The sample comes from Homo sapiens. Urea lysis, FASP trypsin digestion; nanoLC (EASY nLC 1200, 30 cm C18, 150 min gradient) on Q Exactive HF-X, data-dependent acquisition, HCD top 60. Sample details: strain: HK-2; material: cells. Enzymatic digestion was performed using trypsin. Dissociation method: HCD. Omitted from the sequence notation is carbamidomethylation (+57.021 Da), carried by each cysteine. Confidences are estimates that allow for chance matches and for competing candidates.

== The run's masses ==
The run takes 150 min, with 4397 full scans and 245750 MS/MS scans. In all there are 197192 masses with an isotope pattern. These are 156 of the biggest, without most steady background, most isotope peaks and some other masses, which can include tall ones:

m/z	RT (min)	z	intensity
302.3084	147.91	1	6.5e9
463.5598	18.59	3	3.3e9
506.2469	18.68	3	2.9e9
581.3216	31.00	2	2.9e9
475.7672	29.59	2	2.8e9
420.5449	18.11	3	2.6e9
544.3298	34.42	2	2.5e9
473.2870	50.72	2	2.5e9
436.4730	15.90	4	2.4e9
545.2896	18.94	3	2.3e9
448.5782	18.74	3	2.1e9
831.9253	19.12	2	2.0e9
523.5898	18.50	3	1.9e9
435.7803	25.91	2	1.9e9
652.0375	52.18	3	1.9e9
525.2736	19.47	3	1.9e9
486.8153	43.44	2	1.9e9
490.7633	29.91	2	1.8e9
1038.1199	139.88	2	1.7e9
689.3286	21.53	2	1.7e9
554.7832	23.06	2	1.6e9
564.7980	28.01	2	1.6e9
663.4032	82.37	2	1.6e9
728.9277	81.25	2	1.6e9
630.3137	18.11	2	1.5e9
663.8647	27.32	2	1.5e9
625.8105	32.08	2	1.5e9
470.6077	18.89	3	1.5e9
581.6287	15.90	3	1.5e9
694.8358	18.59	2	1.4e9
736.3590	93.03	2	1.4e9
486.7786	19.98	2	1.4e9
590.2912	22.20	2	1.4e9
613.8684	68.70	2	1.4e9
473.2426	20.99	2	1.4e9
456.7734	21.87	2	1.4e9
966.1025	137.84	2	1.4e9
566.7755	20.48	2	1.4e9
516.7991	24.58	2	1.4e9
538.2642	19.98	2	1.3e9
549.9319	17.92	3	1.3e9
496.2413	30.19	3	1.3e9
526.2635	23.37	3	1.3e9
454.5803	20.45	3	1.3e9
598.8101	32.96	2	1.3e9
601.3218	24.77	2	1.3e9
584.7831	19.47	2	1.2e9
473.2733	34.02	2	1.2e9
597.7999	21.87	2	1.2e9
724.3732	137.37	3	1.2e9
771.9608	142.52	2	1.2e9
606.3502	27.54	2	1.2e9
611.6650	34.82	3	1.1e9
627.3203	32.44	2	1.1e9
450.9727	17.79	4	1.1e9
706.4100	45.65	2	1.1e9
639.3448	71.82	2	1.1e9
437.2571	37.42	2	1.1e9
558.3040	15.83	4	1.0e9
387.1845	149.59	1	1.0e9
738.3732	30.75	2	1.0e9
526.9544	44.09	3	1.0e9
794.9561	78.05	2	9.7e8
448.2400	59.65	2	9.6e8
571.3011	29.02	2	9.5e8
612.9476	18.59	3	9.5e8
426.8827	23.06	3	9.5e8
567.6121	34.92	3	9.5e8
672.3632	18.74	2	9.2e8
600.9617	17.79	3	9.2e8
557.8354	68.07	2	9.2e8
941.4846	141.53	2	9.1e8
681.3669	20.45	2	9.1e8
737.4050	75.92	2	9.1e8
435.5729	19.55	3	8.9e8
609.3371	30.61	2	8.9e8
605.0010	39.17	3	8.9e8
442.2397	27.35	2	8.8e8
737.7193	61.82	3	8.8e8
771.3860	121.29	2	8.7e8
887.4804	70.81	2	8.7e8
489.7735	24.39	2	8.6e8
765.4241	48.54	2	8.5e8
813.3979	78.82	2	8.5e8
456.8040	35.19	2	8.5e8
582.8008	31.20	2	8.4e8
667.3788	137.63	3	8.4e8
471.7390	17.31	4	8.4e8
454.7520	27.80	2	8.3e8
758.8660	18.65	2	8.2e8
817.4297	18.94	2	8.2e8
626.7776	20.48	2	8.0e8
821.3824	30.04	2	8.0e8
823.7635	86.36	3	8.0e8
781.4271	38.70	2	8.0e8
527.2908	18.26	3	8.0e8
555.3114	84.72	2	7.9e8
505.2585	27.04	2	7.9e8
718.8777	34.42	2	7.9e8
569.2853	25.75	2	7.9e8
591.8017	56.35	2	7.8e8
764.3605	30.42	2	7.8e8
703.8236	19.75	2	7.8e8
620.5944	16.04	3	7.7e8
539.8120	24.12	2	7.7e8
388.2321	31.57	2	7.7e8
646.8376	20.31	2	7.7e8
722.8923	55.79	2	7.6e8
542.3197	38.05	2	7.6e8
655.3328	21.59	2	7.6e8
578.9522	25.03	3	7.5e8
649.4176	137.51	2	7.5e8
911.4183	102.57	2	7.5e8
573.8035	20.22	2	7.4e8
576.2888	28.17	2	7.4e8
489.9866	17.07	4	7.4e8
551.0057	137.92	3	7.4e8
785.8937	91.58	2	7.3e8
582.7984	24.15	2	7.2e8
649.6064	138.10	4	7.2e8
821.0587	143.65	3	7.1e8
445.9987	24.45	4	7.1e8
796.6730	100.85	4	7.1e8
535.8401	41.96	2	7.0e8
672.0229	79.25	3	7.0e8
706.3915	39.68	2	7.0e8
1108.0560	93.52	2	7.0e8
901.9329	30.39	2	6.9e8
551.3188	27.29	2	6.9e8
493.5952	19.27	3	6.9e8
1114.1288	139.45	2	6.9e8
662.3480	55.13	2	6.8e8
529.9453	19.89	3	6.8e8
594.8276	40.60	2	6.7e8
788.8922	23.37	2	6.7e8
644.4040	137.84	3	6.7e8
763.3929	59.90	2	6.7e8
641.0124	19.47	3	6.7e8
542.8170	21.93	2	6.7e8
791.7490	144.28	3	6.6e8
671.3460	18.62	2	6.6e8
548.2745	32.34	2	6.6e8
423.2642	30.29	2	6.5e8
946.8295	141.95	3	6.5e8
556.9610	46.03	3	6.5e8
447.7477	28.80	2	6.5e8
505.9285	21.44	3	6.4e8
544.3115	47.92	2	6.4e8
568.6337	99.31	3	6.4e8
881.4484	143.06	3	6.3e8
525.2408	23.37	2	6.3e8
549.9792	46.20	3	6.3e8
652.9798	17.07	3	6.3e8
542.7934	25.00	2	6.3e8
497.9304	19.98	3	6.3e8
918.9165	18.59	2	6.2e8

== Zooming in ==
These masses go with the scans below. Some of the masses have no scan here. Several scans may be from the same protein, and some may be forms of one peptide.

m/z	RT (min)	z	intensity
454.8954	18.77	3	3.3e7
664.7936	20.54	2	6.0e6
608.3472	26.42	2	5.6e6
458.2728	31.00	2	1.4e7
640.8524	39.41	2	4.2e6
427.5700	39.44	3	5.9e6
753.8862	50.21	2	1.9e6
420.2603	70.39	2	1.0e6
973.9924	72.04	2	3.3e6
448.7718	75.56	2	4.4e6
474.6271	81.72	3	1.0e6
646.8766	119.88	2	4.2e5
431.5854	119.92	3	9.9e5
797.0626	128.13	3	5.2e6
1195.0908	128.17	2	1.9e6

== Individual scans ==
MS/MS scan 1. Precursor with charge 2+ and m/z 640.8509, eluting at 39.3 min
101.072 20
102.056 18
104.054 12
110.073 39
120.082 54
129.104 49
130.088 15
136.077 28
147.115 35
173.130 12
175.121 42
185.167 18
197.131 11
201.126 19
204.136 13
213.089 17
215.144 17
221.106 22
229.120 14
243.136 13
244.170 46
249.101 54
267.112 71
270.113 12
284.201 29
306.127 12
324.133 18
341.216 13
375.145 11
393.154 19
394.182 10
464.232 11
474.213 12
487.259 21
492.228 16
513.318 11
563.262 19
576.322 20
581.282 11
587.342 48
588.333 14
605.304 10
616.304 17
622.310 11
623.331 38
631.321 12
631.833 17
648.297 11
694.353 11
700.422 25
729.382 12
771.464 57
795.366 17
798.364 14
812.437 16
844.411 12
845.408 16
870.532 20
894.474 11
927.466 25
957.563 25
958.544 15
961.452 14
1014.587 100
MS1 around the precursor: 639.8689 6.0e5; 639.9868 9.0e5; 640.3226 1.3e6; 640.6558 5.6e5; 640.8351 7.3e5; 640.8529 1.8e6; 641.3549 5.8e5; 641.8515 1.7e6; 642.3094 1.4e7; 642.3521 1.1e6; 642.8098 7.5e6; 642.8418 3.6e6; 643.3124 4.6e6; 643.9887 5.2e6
Annotated peaks: 175.12 y1 +R, 587.34 y5, 700.42 y6 +L, 771.46 y7 +A, 870.53 y8 +V, 957.56 y9 +S, 1014.59 y10 +G, 576.32 y11++ +H, 267.11 b2 +EH, 324.13 b3 +G, 694.35 b7, 249.10 b2-H2O, 306.13 b3-H2O, 393.15 b4-H2O, 492.23 b5-H2O, 563.26 b6-H2O, 102.06 a1, 284.20 internal VAL, 104.05 immonium M, 110.07 immonium H
Top candidate: EHGSVALPAIMR (very high, 99%)
Protein: Talin-1 (TLN1, Q9Y490)

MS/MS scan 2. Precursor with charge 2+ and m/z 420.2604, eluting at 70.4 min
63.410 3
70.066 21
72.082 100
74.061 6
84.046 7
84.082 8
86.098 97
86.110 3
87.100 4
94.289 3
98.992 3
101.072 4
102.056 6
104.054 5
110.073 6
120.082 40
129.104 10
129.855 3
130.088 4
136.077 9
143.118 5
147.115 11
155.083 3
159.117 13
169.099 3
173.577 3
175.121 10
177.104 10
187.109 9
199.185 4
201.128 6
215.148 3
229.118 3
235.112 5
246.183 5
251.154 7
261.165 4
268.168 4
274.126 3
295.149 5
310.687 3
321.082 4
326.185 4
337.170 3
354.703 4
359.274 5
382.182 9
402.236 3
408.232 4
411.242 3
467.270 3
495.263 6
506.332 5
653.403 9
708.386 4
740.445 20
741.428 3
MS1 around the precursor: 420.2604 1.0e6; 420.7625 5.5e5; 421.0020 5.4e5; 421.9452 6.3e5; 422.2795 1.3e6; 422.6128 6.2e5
Annotated peaks: 147.12 y1 +K, 246.18 y2 +V, 359.27 y3 +L, 506.33 y4 +F, 653.40 y5 +F, 740.45 y6 +S, 187.11 b2 +VS, 129.10 y1-H2O, 130.09 y1-NH3, 169.10 b2-H2O, 159.12 a2, 411.24 parent-H2O++, 295.15 internal FF, 382.18 internal SFF, 408.23 internal FFL, 495.26 internal SFFL, 72.08 immonium V, 84.08 immonium K-NH3, 86.10 immonium L/I, 120.08 immonium F, 87.10 immonium L/I iso1
Top candidate: VSFFLVK (moderate, 80%) / something else (very low, 20%)
Protein: Talin-1 (TLN1, Q9Y490) (or a close relative), if the peptide is right

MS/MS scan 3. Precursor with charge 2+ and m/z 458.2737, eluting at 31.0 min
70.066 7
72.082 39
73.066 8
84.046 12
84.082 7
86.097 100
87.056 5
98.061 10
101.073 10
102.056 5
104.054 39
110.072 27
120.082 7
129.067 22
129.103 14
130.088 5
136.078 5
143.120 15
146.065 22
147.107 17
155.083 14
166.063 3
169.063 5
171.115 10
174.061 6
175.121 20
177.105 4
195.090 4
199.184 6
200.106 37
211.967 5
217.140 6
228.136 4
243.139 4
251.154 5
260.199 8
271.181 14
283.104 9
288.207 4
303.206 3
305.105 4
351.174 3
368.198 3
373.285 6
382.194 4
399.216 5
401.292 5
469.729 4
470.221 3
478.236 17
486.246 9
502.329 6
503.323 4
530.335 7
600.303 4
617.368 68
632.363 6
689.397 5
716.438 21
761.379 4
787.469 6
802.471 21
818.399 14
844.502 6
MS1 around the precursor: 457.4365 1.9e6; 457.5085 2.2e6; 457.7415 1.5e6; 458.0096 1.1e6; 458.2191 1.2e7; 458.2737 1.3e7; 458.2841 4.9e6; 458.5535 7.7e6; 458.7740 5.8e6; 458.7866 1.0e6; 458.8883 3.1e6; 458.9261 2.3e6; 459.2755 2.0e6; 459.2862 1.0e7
Annotated peaks: 175.12 y1 +R, 288.21 y2 +L, 401.29 y3 +L, 530.34 y4 +E, 617.37 y5 +S, 716.44 y6 +V, 787.47 y7 +A, 844.50 y8 +G, 129.07 b2 +AG, 200.11 b3 +A, 271.18 y2-NH3, 368.20 b5-H2O, 101.07 a2, 143.12 internal AV-CO, 171.12 internal AV, 228.14 internal GAV, 243.14 internal EL, 72.08 immonium V, 84.05 immonium E-H2O, 86.10 immonium L/I, 102.06 immonium E
Top candidate: AGAVSELLR (very high, 99%)
Protein: Talin-1 (TLN1, Q9Y490)

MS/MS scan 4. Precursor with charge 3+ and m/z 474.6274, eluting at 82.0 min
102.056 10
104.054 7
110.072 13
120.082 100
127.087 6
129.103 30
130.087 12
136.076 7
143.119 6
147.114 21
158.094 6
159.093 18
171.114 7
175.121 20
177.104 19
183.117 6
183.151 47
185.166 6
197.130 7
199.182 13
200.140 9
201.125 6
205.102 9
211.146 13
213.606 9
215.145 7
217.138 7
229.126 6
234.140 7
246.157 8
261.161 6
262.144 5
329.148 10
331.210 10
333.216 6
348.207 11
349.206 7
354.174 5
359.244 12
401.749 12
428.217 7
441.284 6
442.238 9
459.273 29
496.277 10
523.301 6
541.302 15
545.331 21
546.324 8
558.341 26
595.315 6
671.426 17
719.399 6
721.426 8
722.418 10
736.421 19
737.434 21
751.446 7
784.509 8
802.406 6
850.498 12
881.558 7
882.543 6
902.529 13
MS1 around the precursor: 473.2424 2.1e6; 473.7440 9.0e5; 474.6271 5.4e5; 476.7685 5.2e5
Annotated peaks: 175.12 y1 +R, 331.21 y3 +GV, 459.27 y4 +Q, 558.34 y5 +V, 671.43 y6 +L, 784.51 y7 +L, 881.56 y8 +P, 441.28 y8++, 171.11 b2 +VA, 428.22 b4 +EQ, 541.30 b5 +I, 751.45 b7 +PL, 158.09 y1-NH3, 442.24 y4-NH3, 143.12 a2, 329.15 internal AEQ, 102.06 immonium E
Top candidate: VAEQIPLLVQGVR (very high, 99%)
Protein: Talin-1 (TLN1, Q9Y490)

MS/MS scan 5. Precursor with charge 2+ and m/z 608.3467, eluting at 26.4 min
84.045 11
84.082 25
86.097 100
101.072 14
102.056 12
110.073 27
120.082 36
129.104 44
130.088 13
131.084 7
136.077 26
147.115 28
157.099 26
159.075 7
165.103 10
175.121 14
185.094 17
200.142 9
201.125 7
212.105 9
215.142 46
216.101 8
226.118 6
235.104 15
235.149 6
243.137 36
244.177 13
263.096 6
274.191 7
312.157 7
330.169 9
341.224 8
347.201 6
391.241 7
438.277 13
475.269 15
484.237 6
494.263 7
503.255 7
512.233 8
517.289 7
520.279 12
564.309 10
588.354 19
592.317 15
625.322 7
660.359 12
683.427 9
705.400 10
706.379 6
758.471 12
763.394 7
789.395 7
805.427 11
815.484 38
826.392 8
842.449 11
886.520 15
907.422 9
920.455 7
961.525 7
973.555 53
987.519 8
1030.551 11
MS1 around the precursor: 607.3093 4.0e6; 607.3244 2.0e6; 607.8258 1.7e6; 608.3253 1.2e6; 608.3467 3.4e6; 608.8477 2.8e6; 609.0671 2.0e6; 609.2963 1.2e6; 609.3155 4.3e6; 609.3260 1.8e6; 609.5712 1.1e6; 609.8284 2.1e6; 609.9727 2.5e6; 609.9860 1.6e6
Annotated peaks: 175.12 y1 +R, 475.27 y4 +QTA, 588.35 y5 +I, 815.48 y8 +GGL, 886.52 y9 +A, 973.56 y10 +S, 243.14 b2 +LE, 330.17 b3 +S, 683.43 y6-H2O, 312.16 b3-H2O, 215.14 a2, 216.10 internal SAG, 341.22 internal GGLI, 84.05 immonium E-H2O, 86.10 immonium L/I, 101.07 immonium Q, 102.06 immonium E
Top candidate: LESAGGLIQTAR (very high, 99%)
Protein: Talin-1 (TLN1, Q9Y490)

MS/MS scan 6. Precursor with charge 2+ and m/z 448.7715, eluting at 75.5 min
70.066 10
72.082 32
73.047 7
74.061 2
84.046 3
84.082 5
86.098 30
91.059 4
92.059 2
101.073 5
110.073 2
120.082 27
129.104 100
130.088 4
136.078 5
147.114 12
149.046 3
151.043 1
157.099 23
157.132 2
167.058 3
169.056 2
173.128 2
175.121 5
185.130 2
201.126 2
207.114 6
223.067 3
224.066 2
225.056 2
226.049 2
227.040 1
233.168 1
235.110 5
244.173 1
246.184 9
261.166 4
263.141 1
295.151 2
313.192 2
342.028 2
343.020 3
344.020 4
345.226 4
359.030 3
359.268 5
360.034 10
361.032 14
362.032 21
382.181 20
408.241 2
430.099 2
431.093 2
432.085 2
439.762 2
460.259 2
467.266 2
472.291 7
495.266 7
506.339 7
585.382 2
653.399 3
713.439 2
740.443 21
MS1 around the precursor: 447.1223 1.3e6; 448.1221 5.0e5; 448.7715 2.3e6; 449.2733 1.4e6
Annotated peaks: 147.11 y1 +K, 246.18 y2 +V, 359.27 y3 +L, 506.34 y4 +F, 740.44 y6 +SF, 157.10 b2 +GV, 130.09 y1-NH3, 129.10 a2, 439.76 parent-H2O++, 207.11 internal SF-CO, 235.11 internal SF, 382.18 internal SFF, 495.27 internal SFFL, 72.08 immonium V, 84.08 immonium K-NH3, 86.10 immonium L/I, 120.08 immonium F
Top candidate: GVSFFLVK (very high, 99%)
Protein: Talin-1 (TLN1, Q9Y490) (or a close relative)

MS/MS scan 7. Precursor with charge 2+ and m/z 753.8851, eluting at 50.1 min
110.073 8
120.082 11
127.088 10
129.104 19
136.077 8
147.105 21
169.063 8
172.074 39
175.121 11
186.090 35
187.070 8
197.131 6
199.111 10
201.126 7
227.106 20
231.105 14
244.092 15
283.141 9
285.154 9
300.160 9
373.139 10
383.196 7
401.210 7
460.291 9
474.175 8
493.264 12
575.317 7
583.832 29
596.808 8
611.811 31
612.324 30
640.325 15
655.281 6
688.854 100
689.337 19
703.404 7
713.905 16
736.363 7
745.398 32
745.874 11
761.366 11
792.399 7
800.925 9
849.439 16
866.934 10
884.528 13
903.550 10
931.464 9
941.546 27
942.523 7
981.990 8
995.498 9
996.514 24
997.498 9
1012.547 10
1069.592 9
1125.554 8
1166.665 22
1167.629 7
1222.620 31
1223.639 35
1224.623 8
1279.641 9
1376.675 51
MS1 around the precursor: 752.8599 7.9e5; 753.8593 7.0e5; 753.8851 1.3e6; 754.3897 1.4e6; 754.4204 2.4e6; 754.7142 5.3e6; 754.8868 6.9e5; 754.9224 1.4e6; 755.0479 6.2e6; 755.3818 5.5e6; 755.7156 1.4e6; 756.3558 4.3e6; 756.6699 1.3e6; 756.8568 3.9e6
Annotated peaks: 493.26 y5, 792.40 y8 +DAI, 849.44 y9 +G, 996.51 y10 +F, 1125.55 y11 +E, 1222.62 y12 +P, 611.81 y12++, 172.07 b2 +GN, 285.15 b3 +L, 129.10 y1-H2O, 640.33 b6-H2O, 120.08 immonium F
Top candidate: GNLPEFGDAISTASK (very high, 99%)
Protein: Talin-1 (TLN1, Q9Y490)

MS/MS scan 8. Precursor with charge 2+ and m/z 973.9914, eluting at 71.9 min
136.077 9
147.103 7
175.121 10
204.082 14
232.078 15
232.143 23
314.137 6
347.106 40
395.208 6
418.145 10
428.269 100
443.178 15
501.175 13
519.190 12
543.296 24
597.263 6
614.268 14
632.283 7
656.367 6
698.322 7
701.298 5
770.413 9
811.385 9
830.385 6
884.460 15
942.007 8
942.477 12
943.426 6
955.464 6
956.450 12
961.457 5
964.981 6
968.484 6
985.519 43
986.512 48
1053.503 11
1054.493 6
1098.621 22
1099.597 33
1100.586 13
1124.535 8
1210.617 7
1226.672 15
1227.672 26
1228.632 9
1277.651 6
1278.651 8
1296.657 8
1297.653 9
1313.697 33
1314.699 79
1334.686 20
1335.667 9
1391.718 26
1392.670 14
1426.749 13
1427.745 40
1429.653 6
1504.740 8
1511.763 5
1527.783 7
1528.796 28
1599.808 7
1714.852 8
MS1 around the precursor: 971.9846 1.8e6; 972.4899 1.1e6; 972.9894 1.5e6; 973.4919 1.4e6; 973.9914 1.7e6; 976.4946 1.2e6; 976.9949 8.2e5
Annotated peaks: 175.12 y1 +R, 232.14 y2 +G, 395.21 y3 +Y, 597.26 y5 +SD, 698.32 y6 +T, 811.39 y7 +L, 1053.50 y9 +NQ, 1124.54 y10 +A, 1334.69 y12 +PL, 1391.72 y13 +G, 314.14 b3 +SPE, 443.18 b4 +E, 964.98 parent-H2O++, 136.08 immonium Y
Top candidate: SPEELGPLANQLTSDYGR (very high, 99%)
Protein: Talin-1 (TLN1, Q9Y490)

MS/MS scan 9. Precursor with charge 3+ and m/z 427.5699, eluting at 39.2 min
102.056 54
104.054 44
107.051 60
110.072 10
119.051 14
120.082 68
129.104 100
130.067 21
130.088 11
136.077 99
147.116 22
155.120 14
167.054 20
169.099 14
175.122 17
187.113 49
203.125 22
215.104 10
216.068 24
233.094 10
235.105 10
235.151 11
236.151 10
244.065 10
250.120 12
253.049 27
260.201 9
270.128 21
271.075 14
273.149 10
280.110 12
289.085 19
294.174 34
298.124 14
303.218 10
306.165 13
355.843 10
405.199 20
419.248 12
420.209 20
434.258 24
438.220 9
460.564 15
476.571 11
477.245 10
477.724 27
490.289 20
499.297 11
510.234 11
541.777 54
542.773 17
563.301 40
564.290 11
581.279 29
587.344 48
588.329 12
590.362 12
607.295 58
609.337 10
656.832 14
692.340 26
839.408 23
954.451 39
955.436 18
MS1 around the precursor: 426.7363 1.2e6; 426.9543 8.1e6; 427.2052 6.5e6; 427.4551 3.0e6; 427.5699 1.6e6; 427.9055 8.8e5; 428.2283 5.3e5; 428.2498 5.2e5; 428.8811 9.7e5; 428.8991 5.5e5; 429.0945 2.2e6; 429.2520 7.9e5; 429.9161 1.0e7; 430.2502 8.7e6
Annotated peaks: 175.12 y1 +R, 306.17 y2 +M, 419.25 y3 +I, 490.29 y4 +A, 587.34 y5 +P, 294.17 y5++, 510.23 b5, 581.28 b6 +A, 102.06 a1, 104.05 immonium M, 110.07 immonium H
Top candidate: EHGSVALPAIMR (very high, 99%)
Protein: Talin-1 (TLN1, Q9Y490)

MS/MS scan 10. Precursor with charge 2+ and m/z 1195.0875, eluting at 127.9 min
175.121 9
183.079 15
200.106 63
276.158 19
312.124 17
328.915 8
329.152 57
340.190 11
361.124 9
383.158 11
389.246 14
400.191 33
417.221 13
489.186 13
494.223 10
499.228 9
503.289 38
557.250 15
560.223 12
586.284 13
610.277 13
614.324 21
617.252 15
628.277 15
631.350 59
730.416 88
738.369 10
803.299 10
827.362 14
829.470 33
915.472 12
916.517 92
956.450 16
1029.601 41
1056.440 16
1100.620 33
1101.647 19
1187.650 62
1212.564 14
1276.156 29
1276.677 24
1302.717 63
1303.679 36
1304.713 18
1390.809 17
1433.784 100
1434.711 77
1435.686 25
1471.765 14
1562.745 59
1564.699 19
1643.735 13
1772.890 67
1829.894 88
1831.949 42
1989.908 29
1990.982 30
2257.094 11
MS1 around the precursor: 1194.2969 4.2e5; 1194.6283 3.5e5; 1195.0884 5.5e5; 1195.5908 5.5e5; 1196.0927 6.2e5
Annotated peaks: 276.16 y2 +EK, 389.25 y3 +L, 503.29 y4 +N, 631.35 y5 +Q, 730.42 y6 +V, 829.47 y7 +V, 916.52 y8 +S, 1029.60 y9 +L, 1100.62 y10 +A, 1187.65 y11 +S, 1302.72 y12 +D, 1562.75 y14 +EM, 1772.89 y16 +PL, 915.47 y17++ +G, 200.11 b2 +AQ, 329.15 b3 +E, 400.19 b4 +A, 560.22 b5 +C, 617.25 b6 +G, 827.36 b8 +PL, 614.32 y5-NH3, 183.08 b2-NH3, 312.12 b3-NH3, 383.16 b4-NH3, 340.19 internal PLE
Top candidate: AQEACGPLEMDSALSVVQNLEK (very high, 99%)
Protein: Talin-1 (TLN1, Q9Y490)

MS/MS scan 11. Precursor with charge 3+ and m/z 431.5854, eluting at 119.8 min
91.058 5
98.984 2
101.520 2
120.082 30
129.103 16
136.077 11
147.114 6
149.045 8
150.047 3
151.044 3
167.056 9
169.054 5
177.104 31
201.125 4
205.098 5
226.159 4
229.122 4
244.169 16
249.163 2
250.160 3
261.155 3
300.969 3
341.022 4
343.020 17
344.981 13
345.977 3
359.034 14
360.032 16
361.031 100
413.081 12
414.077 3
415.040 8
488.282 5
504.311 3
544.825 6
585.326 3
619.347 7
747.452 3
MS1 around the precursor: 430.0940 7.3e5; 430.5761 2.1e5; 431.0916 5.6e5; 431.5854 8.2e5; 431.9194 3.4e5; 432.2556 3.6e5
Annotated peaks: 147.11 y1 +K, 244.17 y2 +P, 619.35 y5 +DFL, 747.45 y6 +K, 488.28 y8++ +DL, 544.83 y9++ +L, 205.10 b2 +GF, 129.10 y1-H2O, 177.10 a2, 120.08 immonium F
Top candidate: GFLDLKDFLPK (very high, 99%)
Protein: Talin-1 (TLN1, Q9Y490)

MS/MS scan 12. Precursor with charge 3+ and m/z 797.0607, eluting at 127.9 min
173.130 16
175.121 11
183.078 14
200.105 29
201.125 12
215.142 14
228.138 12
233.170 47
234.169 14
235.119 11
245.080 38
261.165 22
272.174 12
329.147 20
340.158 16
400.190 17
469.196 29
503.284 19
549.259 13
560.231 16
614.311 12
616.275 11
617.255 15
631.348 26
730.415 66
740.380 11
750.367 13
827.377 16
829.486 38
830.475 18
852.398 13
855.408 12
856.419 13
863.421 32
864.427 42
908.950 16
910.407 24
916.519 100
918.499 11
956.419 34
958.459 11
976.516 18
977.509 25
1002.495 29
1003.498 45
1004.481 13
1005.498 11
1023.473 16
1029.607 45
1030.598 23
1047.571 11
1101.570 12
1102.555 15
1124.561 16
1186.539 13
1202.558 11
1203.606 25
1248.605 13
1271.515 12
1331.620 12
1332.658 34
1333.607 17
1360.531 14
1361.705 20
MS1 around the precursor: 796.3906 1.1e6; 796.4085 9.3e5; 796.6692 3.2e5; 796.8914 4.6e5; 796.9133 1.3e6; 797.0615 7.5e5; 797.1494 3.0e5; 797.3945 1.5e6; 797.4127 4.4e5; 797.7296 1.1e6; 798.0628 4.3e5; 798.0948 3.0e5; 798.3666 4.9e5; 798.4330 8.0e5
Same neutral mass as scan 10, in a different charge state and at about the same time. Shared peaks include scan 10's b4, b8, y4, y5, y6, y7, y8 and y9.
Annotated peaks: 503.28 y4, 631.35 y5 +Q, 730.42 y6 +V, 829.49 y7 +V, 916.52 y8 +S, 1029.61 y9 +L, 200.11 b2 +AQ, 329.15 b3 +E, 400.19 b4 +A, 827.38 b8, 956.42 b9 +E, 614.31 y5-NH3, 183.08 b2-NH3, 1271.52 b12-H2O
Top candidate: AQEACGPLEMDSALSVVQNLEK (very high, 99%)
Protein: Talin-1 (TLN1, Q9Y490)

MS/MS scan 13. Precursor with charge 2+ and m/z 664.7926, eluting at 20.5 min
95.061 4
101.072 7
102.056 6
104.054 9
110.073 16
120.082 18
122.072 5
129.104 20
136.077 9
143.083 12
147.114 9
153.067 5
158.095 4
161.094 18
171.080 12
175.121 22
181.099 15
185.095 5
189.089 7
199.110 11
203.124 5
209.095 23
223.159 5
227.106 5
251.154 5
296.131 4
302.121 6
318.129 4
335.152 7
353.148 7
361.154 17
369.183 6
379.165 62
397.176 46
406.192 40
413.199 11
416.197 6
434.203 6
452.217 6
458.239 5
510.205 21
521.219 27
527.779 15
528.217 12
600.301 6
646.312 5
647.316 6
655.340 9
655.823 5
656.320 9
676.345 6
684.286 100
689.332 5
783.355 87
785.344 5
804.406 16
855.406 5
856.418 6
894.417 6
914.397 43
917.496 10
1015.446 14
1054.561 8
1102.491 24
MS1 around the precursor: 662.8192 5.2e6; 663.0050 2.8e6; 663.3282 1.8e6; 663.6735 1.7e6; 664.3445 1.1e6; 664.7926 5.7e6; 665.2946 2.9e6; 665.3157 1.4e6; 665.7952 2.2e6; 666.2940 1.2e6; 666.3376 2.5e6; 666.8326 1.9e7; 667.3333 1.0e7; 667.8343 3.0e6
Annotated peaks: 175.12 y1 +R, 335.15 y2 +C, 406.19 y3 +A, 521.22 y4 +D, 684.29 y5 +Y, 783.36 y6 +V, 914.40 y7 +M, 1015.45 y8 +T, 227.11 b2 +EP, 158.10 y1-NH3, 318.13 y2-NH3, 209.10 b2-H2O, 296.13 b3-H2O, 397.18 b4-H2O, 528.22 b5-H2O, 102.06 a1, 199.11 a2, 161.09 internal ST-CO, 171.08 internal ST-H2O, 185.10 internal PS, 189.09 internal ST, 104.05 immonium M, 136.08 immonium Y
Top candidate: EPSTMVYDACR (very high, 99%)
Protein: Talin-1 (TLN1, Q9Y490)

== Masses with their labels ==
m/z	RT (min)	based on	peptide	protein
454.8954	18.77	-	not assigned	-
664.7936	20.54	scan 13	EPSTMVYDACR	TLN1
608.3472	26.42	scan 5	LESAGGLIQTAR	TLN1
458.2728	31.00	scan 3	AGAVSELLR	TLN1
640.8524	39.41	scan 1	EHGSVALPAIMR	TLN1
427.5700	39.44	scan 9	EHGSVALPAIMR	TLN1
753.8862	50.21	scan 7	GNLPEFGDAISTASK	TLN1
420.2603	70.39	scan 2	VSFFLVK (uncertain)	TLN1 (or a close relative), if the peptide is right
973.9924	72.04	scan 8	SPEELGPLANQLTSDYGR	TLN1
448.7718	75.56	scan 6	GVSFFLVK	TLN1 (or a close relative)
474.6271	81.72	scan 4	VAEQIPLLVQGVR	TLN1
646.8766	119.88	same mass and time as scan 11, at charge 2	GFLDLKDFLPK	TLN1
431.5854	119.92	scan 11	GFLDLKDFLPK	TLN1
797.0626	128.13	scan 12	AQEACGPLEMDSALSVVQNLEK	TLN1
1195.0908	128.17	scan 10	AQEACGPLEMDSALSVVQNLEK	TLN1

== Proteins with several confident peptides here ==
- Scans 1, 3, 4, 5, 6, 7, 8, 9, 10, 11, 12 and 13: 10 peptides of Talin-1 (TLN1, Q9Y490). These scans cover residues 20-30, 258-268, 309-316, 443-454, 616-624, 959-971, 1041-1062, 1417-1431, 1607-1618 and 1878-1895 of its 2541 residues. 1 of the peptides could also come from a close relative. Scan 2 may belong here too.